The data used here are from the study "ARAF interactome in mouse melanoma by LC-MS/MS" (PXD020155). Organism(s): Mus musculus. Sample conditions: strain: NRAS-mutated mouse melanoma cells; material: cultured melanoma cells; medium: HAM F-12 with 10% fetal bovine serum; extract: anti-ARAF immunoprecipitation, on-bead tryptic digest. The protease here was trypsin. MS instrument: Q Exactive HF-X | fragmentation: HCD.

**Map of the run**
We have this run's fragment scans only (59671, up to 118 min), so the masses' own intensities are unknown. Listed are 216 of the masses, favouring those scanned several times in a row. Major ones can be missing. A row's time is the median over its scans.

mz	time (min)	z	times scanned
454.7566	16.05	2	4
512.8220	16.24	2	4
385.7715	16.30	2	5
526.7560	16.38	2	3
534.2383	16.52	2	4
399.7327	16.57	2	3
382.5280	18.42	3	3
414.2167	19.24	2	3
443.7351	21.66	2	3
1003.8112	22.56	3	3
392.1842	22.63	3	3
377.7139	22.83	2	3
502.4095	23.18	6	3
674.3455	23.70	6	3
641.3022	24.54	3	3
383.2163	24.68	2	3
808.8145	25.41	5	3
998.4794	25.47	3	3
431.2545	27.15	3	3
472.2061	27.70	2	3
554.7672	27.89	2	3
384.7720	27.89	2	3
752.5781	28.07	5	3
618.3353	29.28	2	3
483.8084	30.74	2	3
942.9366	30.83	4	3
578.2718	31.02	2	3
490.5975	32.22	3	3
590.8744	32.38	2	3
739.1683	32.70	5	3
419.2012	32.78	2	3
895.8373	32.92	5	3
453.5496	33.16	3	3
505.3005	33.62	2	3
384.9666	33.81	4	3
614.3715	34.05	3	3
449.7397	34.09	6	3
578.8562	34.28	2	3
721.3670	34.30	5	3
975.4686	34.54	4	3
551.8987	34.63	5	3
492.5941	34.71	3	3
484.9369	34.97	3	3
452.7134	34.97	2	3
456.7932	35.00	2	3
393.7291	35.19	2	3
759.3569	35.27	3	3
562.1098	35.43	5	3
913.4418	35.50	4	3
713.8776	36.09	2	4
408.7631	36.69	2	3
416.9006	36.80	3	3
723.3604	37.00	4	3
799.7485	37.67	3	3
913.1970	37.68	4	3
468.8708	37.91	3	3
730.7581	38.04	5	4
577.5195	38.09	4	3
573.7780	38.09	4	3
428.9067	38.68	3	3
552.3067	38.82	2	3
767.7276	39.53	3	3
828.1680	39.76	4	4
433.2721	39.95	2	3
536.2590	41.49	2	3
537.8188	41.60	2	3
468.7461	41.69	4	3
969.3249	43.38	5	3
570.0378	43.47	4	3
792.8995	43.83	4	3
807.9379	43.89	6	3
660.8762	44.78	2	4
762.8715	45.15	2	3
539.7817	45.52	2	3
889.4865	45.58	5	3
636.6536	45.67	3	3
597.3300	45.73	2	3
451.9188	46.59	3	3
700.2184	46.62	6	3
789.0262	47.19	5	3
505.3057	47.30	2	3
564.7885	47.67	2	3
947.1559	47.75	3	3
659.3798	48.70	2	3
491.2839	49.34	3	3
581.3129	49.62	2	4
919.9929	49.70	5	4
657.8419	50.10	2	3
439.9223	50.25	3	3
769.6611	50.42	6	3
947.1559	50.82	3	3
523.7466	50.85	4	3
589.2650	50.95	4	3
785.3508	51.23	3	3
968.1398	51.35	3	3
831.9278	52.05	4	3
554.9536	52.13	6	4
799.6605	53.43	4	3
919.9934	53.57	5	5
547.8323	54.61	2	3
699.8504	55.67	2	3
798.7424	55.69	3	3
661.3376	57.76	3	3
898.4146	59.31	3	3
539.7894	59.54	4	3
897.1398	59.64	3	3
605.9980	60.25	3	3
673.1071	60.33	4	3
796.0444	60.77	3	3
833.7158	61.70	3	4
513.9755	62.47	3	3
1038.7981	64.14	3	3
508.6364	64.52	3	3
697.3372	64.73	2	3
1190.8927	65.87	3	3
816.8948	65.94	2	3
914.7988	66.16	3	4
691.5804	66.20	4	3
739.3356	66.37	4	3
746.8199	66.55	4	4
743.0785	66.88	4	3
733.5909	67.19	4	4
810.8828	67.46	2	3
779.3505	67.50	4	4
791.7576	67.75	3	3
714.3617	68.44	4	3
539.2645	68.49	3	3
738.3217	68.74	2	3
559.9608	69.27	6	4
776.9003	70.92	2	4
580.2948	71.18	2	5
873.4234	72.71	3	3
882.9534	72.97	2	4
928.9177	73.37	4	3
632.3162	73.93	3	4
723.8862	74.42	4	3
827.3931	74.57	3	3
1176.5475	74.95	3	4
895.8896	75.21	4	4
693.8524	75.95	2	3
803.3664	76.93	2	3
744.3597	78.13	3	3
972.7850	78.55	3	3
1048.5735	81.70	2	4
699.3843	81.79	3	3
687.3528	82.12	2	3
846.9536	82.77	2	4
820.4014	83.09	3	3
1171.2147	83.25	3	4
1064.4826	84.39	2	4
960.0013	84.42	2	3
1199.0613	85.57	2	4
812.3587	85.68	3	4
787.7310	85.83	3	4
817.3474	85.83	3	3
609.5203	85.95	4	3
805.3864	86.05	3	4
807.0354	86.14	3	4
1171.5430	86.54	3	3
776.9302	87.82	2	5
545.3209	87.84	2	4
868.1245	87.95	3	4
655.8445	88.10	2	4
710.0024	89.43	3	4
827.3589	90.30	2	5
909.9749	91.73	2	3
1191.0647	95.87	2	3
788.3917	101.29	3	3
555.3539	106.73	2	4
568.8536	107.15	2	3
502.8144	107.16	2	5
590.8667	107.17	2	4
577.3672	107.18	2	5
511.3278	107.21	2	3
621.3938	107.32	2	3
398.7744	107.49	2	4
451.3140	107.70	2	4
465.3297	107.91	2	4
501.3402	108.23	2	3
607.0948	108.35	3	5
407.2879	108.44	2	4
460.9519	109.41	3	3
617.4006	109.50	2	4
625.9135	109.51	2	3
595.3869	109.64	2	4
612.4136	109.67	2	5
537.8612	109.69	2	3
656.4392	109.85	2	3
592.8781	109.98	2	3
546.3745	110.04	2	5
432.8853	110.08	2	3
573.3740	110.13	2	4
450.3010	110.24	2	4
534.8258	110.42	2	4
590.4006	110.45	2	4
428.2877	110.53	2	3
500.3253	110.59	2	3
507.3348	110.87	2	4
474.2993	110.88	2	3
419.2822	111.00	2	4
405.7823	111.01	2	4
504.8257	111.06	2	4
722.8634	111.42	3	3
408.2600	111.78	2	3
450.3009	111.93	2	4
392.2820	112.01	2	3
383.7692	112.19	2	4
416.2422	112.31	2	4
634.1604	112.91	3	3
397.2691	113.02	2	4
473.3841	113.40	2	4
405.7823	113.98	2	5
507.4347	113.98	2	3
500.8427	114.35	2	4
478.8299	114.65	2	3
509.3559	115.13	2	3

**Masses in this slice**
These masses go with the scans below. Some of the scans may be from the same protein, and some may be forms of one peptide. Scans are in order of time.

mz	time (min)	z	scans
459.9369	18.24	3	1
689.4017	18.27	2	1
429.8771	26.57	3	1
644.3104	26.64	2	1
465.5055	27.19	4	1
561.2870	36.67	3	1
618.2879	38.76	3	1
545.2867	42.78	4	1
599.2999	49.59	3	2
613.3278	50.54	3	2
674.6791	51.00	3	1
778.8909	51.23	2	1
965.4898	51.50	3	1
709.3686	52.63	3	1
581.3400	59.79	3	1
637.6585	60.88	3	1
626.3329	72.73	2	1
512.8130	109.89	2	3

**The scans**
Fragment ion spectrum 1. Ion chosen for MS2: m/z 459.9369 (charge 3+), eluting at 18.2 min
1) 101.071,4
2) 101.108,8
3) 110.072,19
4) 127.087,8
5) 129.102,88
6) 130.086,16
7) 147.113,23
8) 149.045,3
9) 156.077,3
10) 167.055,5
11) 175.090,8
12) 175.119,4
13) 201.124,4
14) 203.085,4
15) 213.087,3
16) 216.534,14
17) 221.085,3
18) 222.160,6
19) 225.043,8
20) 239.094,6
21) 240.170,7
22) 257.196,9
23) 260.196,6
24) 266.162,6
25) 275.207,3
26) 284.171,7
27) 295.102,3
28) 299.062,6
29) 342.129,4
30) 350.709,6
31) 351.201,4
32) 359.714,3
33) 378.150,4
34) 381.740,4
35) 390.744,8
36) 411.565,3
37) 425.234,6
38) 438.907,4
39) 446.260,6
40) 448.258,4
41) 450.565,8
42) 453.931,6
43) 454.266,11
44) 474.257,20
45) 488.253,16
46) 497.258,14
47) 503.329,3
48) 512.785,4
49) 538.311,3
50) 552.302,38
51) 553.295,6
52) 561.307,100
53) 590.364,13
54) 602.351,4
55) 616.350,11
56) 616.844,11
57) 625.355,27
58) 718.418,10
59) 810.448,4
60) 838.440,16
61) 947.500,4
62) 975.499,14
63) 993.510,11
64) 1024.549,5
Ion assignments: y1 at 147.113; y2 at 284.171; y6++ at 390.744; y8 at 1024.549; y8++ at 512.785; y9++ at 561.307; y10++ at 625.355; b2 at 257.196; b2++ at 129.102; b10++ at 616.350; y1-NH3 at 130.086; y2-H2O at 266.162; y7-H2O++ at 446.260; y9-H2O++ at 552.302; y10-NH3++ at 616.844; b2-NH3 at 240.170; a1 at 101.108; precursor-H2O+++ at 453.931; precursor-NH3+++ at 454.266; int. PD at 213.087; int. PDE at 342.129; imm H at 110.072
Top candidate: KKPDELRNLHK - 99%
From: Protein DEK (Dek, Q7TNV0)

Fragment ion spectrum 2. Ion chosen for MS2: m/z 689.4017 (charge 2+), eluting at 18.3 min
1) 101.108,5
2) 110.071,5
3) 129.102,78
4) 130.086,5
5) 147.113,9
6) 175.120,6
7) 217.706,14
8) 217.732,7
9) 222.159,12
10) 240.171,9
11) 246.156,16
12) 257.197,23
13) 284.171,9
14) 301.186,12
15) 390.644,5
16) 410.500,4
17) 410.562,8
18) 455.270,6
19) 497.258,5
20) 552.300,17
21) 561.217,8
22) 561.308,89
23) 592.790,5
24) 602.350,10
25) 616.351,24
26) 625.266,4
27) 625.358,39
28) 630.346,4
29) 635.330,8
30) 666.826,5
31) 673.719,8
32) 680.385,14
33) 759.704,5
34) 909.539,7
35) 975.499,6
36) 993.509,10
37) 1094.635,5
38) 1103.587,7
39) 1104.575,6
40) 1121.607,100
The same neutral mass as scan 1, in a different charge state and at about the same time. The peaks in common include scan 1's b2, b10++, y1, y2, y9++ and y10++.
Ion assignments: y1 at 147.113; y2 at 284.171; y7 at 909.539; y7++ at 455.270; y9 at 1121.607; y9++ at 561.308; y10++ at 625.358; b2 at 257.197; b9 at 1094.635; b10++ at 616.351; y1-H2O at 129.102; y1-NH3 at 130.086; y9-H2O at 1103.587; y9-NH3 at 1104.575; y9-H2O++ at 552.300; b2-NH3 at 240.171; a1 at 101.108; precursor-H2O++ at 680.385; imm H at 110.071
Top candidate: KKPDELRNLHK - 99%
From: Protein DEK (Dek, Q7TNV0)

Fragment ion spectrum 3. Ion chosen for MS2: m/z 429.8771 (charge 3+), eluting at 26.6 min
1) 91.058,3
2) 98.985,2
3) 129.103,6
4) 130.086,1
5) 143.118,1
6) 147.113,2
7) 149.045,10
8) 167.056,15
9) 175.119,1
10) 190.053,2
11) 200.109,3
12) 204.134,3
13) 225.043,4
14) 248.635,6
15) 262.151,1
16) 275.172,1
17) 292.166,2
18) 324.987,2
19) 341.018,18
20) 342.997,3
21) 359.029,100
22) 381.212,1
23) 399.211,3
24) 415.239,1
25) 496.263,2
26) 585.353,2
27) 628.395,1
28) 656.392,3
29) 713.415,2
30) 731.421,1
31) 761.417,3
Ion assignments: y1 at 175.119; y2 at 262.151; y3 at 399.211; y3++ at 200.109; y4 at 496.263; y4++ at 248.635; b1 at 190.053
Top candidate: (+42.01)-M(+15.99)YKPVDPHSR - 90%
From: Double-stranded RNA-binding protein Staufen homolog 1 (Stau1, Q9Z108)
Probable co-eluting peptide: MRALLAGK/2 at m/z 430.26, with y1 at 147.113; y2 at 204.134; y3 at 275.172; b5 at 585.353; b6 at 656.392; b7 at 713.415

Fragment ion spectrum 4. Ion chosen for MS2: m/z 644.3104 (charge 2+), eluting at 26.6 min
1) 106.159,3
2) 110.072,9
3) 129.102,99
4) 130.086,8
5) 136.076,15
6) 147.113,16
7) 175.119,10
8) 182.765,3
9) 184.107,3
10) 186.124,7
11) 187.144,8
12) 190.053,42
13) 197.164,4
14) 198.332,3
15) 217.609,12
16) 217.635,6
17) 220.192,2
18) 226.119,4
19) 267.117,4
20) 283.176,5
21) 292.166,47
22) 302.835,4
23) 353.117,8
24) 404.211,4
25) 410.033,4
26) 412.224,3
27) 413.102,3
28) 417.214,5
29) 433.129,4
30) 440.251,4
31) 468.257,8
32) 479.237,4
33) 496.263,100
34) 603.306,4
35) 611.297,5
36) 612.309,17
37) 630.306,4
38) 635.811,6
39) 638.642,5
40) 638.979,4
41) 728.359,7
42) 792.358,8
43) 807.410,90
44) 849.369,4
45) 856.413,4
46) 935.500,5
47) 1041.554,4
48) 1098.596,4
Same neutral mass as scan 3, in a different charge state and at about the same time. Shared peaks include scan 3's b1, y1 and y4.
Ion assignments: y1 at 175.119; y4 at 496.263; y5 at 611.297; y7 at 807.410; y7++ at 404.211; y8 at 935.500; y8++ at 468.257; b1 at 190.053; b2 at 353.117; b6 at 792.358; y4-NH3 at 479.237; b3-CH4SO at 417.214; b6-CH4SO at 728.359; precursor-CH4SO++ at 612.309; int. YK at 292.166; int. KPVD at 440.251; imm H at 110.072; imm Y at 136.076
Top candidate: (+42.01)-M(+15.99)YKPVDPHSR - 99%
From: Double-stranded RNA-binding protein Staufen homolog 1 (Stau1, Q9Z108)

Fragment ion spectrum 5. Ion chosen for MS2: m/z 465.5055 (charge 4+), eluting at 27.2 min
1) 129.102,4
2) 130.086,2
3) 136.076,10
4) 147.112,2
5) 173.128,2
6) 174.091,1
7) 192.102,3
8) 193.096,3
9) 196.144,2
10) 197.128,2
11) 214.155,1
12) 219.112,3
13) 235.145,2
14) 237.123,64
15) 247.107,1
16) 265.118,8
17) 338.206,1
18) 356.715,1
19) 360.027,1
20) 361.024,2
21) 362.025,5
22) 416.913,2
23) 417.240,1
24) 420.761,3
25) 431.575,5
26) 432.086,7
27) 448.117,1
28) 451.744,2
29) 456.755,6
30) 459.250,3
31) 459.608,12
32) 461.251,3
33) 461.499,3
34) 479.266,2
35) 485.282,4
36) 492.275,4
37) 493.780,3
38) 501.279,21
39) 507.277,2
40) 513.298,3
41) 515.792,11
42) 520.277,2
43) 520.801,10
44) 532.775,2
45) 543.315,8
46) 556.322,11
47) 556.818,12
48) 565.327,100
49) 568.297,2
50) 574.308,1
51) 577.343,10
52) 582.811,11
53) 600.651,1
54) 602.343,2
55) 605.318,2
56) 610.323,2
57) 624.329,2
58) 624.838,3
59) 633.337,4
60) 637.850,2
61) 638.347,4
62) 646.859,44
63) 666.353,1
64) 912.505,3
Ion assignments: nothing assigned
Top candidate: none found

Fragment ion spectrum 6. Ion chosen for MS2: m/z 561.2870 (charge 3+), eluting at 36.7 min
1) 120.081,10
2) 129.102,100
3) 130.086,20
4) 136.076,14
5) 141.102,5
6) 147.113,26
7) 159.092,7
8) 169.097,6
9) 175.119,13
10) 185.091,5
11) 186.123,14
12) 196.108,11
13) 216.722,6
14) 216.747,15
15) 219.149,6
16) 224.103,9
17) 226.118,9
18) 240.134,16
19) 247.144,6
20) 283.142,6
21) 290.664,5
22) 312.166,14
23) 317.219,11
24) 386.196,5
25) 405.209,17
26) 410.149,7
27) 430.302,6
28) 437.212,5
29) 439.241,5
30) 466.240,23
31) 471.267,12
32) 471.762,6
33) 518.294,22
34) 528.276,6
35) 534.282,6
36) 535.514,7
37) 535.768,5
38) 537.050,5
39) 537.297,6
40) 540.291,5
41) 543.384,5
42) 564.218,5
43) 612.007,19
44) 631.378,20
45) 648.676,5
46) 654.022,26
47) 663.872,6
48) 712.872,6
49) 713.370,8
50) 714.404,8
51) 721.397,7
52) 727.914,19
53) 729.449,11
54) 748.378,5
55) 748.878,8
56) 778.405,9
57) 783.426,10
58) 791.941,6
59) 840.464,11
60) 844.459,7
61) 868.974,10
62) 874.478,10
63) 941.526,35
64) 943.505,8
Ion assignments: y1 at 175.119; y3 at 405.209; y4 at 518.294; y5 at 631.378; y6 at 778.405; y8++ at 535.768; b2-H2O at 240.134; imm Y at 136.076
Top candidate: KEKEPEYM(+15.99)LLTER - 99%
From: Double-stranded RNA-binding protein Staufen homolog 1 (Stau1, Q9Z108)

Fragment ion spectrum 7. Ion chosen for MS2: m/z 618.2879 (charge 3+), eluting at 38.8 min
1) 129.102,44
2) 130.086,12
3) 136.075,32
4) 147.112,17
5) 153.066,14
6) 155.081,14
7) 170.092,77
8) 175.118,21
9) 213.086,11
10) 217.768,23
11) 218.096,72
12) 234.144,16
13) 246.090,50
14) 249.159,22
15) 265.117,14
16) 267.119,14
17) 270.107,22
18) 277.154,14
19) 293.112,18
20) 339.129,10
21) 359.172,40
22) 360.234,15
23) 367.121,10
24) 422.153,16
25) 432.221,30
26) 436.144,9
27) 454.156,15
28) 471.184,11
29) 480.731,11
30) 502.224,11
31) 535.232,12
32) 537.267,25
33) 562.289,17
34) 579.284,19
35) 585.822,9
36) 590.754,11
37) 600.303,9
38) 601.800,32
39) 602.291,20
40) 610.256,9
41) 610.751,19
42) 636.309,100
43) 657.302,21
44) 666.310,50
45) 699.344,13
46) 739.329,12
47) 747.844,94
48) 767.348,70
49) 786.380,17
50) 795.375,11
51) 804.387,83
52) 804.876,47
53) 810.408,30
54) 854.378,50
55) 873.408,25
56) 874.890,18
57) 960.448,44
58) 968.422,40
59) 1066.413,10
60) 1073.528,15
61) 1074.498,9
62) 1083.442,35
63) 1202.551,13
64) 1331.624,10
Ion assignments: y1 at 147.112; y3 at 360.234; y5 at 562.289; y6 at 699.344; y7 at 786.380; y8 at 873.408; y9 at 960.448; y9++ at 480.731; y10 at 1073.528; y10++ at 537.267; y11++ at 601.800; y12 at 1331.624; y12++ at 666.310; y13++ at 747.844; y14++ at 804.387; b2 at 246.090; b3 at 359.172; y1-H2O at 129.102; y1-NH3 at 130.086; y12-H2O++ at 657.302; y13-NH3++ at 739.329; y14-H2O++ at 795.375; a2 at 218.096; int. LY-CO at 249.159; int. YE-CO at 265.117; int. LY at 277.154; int. YE at 293.112; int. YEE at 422.153; imm Y at 136.075
Top candidate: NMLYEELSSSHSDRGK - 99%
From: Corepressor interacting with RBPJ 1 (Cir1, Q9DA19)
Probable co-eluting peptide: GPDNSMGFGAER/2 at m/z 619.27, with b2 at 155.081; y1 at 175.118; b3 at 270.107; y4 at 432.221; b5 at 471.184; y5 at 579.284; y6 at 636.309; y7 at 767.348; y8 at 854.378; y9 at 968.422; y10 at 1083.442

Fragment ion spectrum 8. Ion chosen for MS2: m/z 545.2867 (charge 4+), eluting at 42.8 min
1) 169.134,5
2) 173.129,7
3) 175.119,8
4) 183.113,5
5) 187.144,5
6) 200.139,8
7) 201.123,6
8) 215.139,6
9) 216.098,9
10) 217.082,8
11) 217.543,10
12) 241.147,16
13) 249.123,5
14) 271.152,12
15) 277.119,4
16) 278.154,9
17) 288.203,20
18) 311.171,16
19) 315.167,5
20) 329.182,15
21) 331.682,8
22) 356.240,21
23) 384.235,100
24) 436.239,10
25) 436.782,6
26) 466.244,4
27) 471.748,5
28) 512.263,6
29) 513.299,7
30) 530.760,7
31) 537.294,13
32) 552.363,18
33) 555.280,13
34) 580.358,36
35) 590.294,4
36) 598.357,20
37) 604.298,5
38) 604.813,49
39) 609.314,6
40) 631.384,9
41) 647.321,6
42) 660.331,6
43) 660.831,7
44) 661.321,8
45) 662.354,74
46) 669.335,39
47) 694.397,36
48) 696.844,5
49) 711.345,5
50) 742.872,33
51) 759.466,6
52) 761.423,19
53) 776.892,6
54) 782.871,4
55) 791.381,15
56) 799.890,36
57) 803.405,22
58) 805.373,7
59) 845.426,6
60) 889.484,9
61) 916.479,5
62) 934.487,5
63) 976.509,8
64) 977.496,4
Ion assignments: y2 at 278.154; y4 at 512.263; y5 at 609.314; y10++ at 555.280; y11++ at 604.813; y12++ at 669.335; y13++ at 742.872; y14++ at 799.890; b2 at 271.152; b3 at 384.235; b4++ at 241.147; b5 at 580.358; b6 at 694.397; y12-H2O++ at 660.331; y14-NH3++ at 791.381; b14-NH3++ at 776.892; a3 at 356.240; a5 at 552.363; int. ES at 217.082; int. FE-CO at 249.123; int. FE at 277.119; int. PVN at 311.171; y12-H2O++ M+1 at 660.831
Top candidate: RNLPVNFEVARESGPPHMK - 99%
From: Double-stranded RNA-binding protein Staufen homolog 1 (Stau1, Q9Z108)

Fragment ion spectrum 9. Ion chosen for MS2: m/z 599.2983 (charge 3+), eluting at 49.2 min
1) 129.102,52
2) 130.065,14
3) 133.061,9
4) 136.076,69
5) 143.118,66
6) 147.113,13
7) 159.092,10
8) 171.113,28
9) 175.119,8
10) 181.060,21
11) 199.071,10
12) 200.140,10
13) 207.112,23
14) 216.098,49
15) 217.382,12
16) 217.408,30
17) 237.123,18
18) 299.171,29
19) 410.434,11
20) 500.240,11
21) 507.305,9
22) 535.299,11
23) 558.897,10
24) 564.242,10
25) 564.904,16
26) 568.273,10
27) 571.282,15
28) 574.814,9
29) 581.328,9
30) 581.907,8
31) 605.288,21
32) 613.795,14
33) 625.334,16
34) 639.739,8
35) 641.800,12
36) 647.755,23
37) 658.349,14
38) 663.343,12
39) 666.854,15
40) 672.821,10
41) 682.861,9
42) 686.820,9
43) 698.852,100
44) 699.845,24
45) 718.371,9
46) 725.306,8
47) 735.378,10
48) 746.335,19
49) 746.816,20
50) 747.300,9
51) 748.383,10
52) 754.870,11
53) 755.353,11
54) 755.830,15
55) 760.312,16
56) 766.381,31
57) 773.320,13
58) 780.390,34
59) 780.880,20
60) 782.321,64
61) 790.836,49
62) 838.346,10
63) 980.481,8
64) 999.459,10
Ion assignments: y2 at 237.123; b2 at 171.113; b3 at 299.171; b5 at 535.299; b10++ at 574.814; b11++ at 625.334; b12++ at 698.852; b13++ at 780.390; a2 at 143.118; a5 at 507.305; imm Y at 136.076
Top candidate: AVQVHQDTLRTM(+15.99)YFA - 99%
From: Protein argonaute-2 (Ago2, Q8CJG0) (or a close relative)

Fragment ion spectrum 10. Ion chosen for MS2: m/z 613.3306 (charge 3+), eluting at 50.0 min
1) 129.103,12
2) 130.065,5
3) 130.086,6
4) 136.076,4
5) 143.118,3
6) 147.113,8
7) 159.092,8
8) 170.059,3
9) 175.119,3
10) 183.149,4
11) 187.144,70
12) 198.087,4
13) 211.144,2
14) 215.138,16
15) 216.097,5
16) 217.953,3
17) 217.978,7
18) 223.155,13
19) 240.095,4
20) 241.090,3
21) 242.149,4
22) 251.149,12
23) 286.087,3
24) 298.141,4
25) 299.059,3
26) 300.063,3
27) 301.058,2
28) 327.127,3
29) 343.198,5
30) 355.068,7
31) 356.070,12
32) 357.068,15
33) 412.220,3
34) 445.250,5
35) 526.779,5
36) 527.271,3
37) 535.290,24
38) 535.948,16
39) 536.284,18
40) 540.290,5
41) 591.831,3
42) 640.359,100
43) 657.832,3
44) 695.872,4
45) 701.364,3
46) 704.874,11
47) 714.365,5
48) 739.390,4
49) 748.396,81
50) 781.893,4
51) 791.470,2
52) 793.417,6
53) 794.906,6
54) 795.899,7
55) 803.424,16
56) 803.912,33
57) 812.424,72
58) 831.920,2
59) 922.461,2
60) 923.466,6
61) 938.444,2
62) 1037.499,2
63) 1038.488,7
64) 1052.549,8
Ion assignments: y1 at 175.119; y4 at 445.250; y9++ at 535.290; y10++ at 591.831; y11++ at 640.359; y12++ at 704.874; y13++ at 748.396; y14++ at 812.424; b2 at 215.138; b3 at 343.198; y9-NH3 at 1052.549; y9-NH3++ at 526.779; y12-H2O++ at 695.872; y13-H2O++ at 739.390; y14-H2O++ at 803.424; b4-H2O at 412.220; a2 at 187.144; int. PL-CO at 183.149; int. QS-H2O at 198.087; int. PL at 211.144; int. QS at 216.097; int. LQ at 242.149
Top candidate: TLQSEPLPERLEVNGR - 99%
From: Double-stranded RNA-binding protein Staufen homolog 1 (Stau1, Q9Z108)

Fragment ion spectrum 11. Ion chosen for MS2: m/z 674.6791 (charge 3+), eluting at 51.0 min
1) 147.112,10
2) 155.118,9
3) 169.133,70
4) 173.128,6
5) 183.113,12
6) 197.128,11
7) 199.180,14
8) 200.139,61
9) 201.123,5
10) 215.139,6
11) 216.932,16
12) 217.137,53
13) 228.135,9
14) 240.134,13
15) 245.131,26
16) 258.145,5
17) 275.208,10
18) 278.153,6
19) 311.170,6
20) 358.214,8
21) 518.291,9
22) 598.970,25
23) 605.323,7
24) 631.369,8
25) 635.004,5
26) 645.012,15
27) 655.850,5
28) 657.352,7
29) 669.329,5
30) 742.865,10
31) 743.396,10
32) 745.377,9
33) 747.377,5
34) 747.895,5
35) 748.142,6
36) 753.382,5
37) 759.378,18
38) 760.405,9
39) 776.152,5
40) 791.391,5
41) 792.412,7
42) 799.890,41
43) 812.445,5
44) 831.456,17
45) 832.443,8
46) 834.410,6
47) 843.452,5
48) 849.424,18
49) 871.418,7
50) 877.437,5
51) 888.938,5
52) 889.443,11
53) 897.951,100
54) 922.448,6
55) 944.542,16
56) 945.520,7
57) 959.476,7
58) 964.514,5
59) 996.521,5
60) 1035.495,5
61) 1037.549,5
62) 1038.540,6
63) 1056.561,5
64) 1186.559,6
Relative to scan 8, the neutral mass is about 156.10 Da lighter. The peaks in common include scan 8's y2, y12++, y13++ and y14++. Moved by the same mass: that scan's b3 to 228.135 (b2 here).
Ion assignments: y1 at 147.112; y2 at 278.153; y12++ at 669.329; y13++ at 742.865; y14++ at 799.890; y15++ at 849.424; y16++ at 897.951; y16+++ at 598.970; b2 at 228.135; y16-H2O++ at 888.938; y16-NH3++ at 889.443; b14-NH3++ at 747.377; a2 at 200.139; int. PVN at 311.170
Top candidate: NLPVNFEVARESGPPHMK - 90%
From: Double-stranded RNA-binding protein Staufen homolog 1 (Stau1, Q9Z108)

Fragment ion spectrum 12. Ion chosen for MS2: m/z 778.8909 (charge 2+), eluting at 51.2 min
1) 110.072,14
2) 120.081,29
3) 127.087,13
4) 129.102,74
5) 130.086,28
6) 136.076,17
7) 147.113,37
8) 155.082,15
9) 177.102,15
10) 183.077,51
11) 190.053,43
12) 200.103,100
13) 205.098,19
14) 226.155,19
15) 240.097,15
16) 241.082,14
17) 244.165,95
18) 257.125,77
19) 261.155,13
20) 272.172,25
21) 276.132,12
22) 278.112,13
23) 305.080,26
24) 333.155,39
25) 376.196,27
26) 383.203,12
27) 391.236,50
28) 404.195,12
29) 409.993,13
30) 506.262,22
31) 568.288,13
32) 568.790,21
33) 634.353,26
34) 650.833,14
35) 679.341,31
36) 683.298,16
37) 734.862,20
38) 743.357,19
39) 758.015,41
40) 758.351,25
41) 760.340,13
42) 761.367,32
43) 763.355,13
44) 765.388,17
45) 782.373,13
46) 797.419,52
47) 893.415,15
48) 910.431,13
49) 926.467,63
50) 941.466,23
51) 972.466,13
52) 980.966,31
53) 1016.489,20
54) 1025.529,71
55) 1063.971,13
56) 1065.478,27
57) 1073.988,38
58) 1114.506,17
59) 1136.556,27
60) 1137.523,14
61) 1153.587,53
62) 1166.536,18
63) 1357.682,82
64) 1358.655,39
Ion assignments: y1 at 147.113; y2 at 244.165; y3 at 391.236; y4 at 506.262; y5 at 634.353; y6 at 797.419; y7 at 926.467; y8 at 1025.529; y9 at 1153.587; y10++ at 650.833; y11 at 1357.682; y11++ at 679.341; b2 at 200.103; b3 at 257.125; b4 at 404.195; b10 at 1166.536; y1-H2O at 129.102; y1-NH3 at 130.086; y2-H2O at 226.155; y9-NH3 at 1136.556; y9-H2O++ at 568.288; y9-NH3++ at 568.790; y12-NH3++ at 734.862; b2-NH3 at 183.077; b3-NH3 at 240.097; a4 at 376.196; int. GF-CO at 177.102; int. GF at 205.098; int. FQ at 276.132; int. QGF at 333.155; imm F at 120.081; imm Y at 136.076
Top candidate: AQGFQVEYKDFPK - 99%
From: Double-stranded RNA-binding protein Staufen homolog 1 (Stau1, Q9Z108)

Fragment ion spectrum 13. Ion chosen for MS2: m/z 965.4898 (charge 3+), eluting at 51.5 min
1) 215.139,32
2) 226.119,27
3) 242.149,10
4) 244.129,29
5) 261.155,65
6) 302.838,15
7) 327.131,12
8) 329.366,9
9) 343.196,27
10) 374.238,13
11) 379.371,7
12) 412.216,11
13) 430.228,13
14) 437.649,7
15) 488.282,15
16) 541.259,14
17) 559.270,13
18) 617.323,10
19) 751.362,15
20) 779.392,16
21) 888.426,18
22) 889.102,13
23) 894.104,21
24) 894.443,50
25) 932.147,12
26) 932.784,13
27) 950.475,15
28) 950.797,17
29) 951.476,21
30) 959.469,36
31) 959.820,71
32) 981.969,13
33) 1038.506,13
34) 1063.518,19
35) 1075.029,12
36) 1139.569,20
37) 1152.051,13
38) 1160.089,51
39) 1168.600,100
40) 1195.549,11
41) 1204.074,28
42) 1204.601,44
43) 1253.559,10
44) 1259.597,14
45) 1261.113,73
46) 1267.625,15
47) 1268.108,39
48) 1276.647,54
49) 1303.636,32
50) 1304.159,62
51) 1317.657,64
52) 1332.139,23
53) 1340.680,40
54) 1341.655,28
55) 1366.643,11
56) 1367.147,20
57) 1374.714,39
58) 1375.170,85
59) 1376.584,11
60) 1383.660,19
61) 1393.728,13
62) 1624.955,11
Against scan 10, this peptide measures about 1056.48 Da heavier. The peaks in common include scan 10's b2 and b3. Moved by the same mass, divided by the ion's charge: that scan's y9++ to 1063.518 (y18++ here), y11++ to 1168.600 (y20++ here).
Ion assignments: y2 at 261.155; y3 at 374.238; y4 at 488.282; y5 at 617.323; y13++ at 751.362; y16++ at 950.475; y18++ at 1063.518; y20++ at 1168.600; y23+++ at 894.104; b2 at 215.139; b3 at 343.196; b4 at 430.228; b5 at 559.270; b12 at 1393.728; b20++ at 1139.569; b21++ at 1204.074; b22++ at 1261.113; b23++ at 1317.657; y2-NH3 at 244.129; y20-NH3++ at 1160.089; y22-H2O++ at 1267.625; y22-NH3++ at 1268.108; y23-NH3++ at 1332.139; b4-H2O at 412.216; b5-H2O at 541.259; precursor-H2O+++ at 959.469; precursor-NH3+++ at 959.820; int. LQ at 242.149; y23+++ M+1 at 894.443
Top candidate: TLQSEPLPERLEVNGREAEEENLNK - 99%
From: Double-stranded RNA-binding protein Staufen homolog 1 (Stau1, Q9Z108)

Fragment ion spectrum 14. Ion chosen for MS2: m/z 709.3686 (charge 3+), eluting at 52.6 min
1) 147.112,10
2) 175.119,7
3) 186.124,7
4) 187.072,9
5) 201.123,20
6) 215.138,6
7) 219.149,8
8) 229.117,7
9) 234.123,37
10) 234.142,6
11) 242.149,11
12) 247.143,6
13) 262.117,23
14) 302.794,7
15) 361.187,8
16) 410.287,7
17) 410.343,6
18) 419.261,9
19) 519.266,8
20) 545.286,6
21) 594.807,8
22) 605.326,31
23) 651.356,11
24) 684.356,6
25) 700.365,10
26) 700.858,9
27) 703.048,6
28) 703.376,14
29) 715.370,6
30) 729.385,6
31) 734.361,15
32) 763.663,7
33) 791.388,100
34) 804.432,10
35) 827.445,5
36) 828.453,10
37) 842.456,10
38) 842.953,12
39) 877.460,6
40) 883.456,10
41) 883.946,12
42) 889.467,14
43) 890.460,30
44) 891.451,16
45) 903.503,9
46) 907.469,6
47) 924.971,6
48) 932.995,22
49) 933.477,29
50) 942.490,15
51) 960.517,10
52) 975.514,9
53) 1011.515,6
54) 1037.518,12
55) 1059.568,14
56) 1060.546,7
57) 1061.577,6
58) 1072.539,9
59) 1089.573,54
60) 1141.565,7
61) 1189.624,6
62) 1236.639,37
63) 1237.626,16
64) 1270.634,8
Ion assignments: y1 at 147.112; y2 at 234.142; y4 at 419.261; y6 at 605.326; y7 at 734.361; y8 at 791.388; y9 at 890.460; y10 at 1037.518; y10++ at 519.266; y17++ at 883.456; y18++ at 932.995; b2 at 262.117; b3 at 361.187; b7 at 804.432; b8 at 903.503; b9 at 960.517; b10 at 1089.573; b10++ at 545.286; b11 at 1236.639; b6-NH3 at 700.365; b10-NH3 at 1072.539; a2 at 234.123; a10 at 1061.577; int. GK at 186.124; int. GE at 187.072; int. VT at 201.123; int. FV-CO at 219.149; int. FV at 247.143
Top candidate: NFVTRVSVGEFVGEGEGKSK - 99%
From: Double-stranded RNA-binding protein Staufen homolog 1 (Stau1, Q9Z108)

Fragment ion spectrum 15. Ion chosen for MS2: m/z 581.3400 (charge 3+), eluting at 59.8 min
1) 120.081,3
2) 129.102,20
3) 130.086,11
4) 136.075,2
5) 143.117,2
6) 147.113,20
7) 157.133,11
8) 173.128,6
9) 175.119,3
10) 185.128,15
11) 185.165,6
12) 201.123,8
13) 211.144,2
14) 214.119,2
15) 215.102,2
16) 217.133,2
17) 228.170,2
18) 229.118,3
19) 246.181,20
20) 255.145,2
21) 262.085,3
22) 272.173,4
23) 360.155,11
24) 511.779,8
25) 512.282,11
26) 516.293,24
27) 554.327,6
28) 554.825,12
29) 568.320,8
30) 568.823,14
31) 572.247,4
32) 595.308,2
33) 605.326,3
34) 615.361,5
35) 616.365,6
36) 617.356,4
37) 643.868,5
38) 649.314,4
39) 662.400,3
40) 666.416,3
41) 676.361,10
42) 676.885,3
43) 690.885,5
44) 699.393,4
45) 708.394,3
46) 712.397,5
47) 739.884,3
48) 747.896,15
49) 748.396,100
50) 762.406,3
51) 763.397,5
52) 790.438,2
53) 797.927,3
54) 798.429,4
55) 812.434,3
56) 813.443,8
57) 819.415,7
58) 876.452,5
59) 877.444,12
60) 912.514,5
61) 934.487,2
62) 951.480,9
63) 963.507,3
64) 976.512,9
Ion assignments: y1 at 147.113; y6 at 676.361; y9 at 963.507; y12++ at 643.868; b2 at 215.102; b6 at 666.416; y1-H2O at 129.102; y1-NH3 at 130.086
Top candidate: VDLKPLLSSLSANKEK - 90%
From: Eukaryotic translation initiation factor 4E transporter (Eif4enif1, Q9EST3)

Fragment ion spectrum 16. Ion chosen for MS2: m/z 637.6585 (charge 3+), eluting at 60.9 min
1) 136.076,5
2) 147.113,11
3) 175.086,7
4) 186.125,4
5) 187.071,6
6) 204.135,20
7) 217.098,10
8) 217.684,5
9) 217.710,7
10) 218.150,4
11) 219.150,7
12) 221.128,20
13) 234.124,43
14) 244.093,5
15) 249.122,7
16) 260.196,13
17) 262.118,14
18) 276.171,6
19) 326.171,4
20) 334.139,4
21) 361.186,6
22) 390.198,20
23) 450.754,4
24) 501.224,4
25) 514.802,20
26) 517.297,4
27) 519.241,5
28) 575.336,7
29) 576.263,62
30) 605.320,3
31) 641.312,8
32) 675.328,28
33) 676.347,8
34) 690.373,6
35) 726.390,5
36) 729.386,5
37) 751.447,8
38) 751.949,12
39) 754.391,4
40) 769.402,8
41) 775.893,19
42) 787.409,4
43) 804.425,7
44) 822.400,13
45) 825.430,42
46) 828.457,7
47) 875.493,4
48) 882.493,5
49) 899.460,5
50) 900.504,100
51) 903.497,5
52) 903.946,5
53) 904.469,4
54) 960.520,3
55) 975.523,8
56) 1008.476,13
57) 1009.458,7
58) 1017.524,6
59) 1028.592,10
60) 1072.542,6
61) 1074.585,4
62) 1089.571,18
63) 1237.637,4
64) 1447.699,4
Compared with scan 14, this peptide measures about 215.13 Da lighter. Shared peaks include scan 14's b2, b3, b7, b8, b9, b10 and y1. Moved by the same mass: scan 14's y4 to 204.135 (y2 here), y6 to 390.198 (y4 here), y7 to 519.241 (y5 here), y8 to 576.263 (y6 here), y9 to 675.328 (y7 here).
Ion assignments: y1 at 147.113; y2 at 204.135; y4 at 390.198; y5 at 519.241; y6 at 576.263; y7 at 675.328; y8 at 822.400; y10 at 1008.476; y15++ at 775.893; y16++ at 825.430; b2 at 262.118; b3 at 361.186; b7 at 804.425; b8 at 903.497; b9 at 960.520; b10 at 1089.571; y2-H2O at 186.125; y5-H2O at 501.224; b7-NH3 at 787.409; b10-NH3 at 1072.542; a2 at 234.124; int. GE at 187.071; int. GEG at 244.093; int. GEF at 334.139
Top candidate: NFVTRVSVGEFVGEGEGK - 99%
From: Double-stranded RNA-binding protein Staufen homolog 1 (Stau1, Q9Z108)

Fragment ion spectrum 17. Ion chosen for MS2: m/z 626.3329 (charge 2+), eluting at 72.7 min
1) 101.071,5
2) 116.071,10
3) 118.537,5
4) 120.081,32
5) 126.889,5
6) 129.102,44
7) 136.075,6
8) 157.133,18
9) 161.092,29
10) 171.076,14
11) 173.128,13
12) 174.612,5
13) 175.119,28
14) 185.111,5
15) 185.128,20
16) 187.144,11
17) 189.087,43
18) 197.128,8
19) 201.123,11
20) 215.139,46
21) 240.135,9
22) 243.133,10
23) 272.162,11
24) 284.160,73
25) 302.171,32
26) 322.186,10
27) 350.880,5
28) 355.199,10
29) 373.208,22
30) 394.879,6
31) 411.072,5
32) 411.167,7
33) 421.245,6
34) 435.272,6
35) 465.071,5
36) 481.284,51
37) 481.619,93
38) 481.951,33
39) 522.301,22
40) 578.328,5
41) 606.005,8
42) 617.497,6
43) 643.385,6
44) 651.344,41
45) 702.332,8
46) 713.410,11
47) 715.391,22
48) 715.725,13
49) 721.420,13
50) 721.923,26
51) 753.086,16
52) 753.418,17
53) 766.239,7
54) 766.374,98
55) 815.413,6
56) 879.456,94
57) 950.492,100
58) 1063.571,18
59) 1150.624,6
Ion assignments: y1 at 175.119; y2 at 322.186; y3 at 435.272; y4 at 522.301; y5 at 651.344; y6 at 766.374; y7 at 879.456; y8 at 950.492; y9 at 1063.571; y10 at 1150.624; b2 at 189.087; b3 at 302.171; b4 at 373.208; b2-H2O at 171.076; b3-H2O at 284.160; b4-H2O at 355.199; a2 at 161.092; int. LA-CO at 157.133; int. SL-CO at 173.128; int. LA at 185.128; int. SL at 201.123; int. SLA at 272.162; imm F at 120.081
Top candidate: TSLALDESLFR - 99%
From: Polyadenylate-binding protein 2 (Pabpn1, Q8CCS6)

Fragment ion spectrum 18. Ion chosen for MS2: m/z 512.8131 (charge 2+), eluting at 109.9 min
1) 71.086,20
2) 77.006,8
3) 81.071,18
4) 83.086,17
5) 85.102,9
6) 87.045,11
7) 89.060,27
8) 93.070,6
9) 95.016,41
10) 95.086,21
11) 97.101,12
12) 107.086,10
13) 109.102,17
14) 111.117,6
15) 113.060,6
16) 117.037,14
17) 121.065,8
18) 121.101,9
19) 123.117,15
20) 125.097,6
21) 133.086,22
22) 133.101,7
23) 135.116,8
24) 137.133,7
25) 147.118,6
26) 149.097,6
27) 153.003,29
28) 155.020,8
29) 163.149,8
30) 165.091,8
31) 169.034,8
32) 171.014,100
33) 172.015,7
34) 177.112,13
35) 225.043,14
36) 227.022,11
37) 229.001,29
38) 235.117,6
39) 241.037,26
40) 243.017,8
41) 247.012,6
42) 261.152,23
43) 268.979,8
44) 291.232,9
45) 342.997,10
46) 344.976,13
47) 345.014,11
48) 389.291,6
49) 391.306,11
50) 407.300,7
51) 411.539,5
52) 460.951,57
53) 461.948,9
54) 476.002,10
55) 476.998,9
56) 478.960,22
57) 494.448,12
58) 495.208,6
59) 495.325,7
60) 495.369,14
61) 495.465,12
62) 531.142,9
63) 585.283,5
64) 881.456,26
Ion assignments: nothing assigned
Top candidate: no reliable match

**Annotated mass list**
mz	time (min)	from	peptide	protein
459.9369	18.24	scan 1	KKPDELRNLHK	Dek
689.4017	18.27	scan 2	KKPDELRNLHK	Dek
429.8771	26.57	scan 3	(+42.01)-M(+15.99)YKPVDPHSR	Stau1
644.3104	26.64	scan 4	(+42.01)-M(+15.99)YKPVDPHSR	Stau1
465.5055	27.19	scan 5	not assigned	-
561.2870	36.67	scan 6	KEKEPEYM(+15.99)LLTER	Stau1
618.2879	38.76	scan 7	NMLYEELSSSHSDRGK	Cir1
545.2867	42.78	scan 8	RNLPVNFEVARESGPPHMK	Stau1
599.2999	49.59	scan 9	AVQVHQDTLRTM(+15.99)YFA	Ago2 (or a close relative)
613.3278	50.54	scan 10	TLQSEPLPERLEVNGR	Stau1
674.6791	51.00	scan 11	NLPVNFEVARESGPPHMK	Stau1
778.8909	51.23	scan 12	AQGFQVEYKDFPK	Stau1
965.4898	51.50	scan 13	TLQSEPLPERLEVNGREAEEENLNK	Stau1
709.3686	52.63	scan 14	NFVTRVSVGEFVGEGEGKSK	Stau1
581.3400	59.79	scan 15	VDLKPLLSSLSANKEK	Eif4enif1
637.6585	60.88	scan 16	NFVTRVSVGEFVGEGEGK	Stau1
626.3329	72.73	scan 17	TSLALDESLFR	Pabpn1
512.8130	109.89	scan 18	likely a PEG-type polymer or detergent, in a series with steps of C2H4O	-

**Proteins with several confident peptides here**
- Scans 3, 4, 6, 8, 10, 11, 12, 13, 14 and 16: 9 peptides of Double-stranded RNA-binding protein Staufen homolog 1 (Stau1, Q9Z108). These scans cover residues 1-10, 71-95, 108-146, 209-221 and 409-421 of its 487 residues.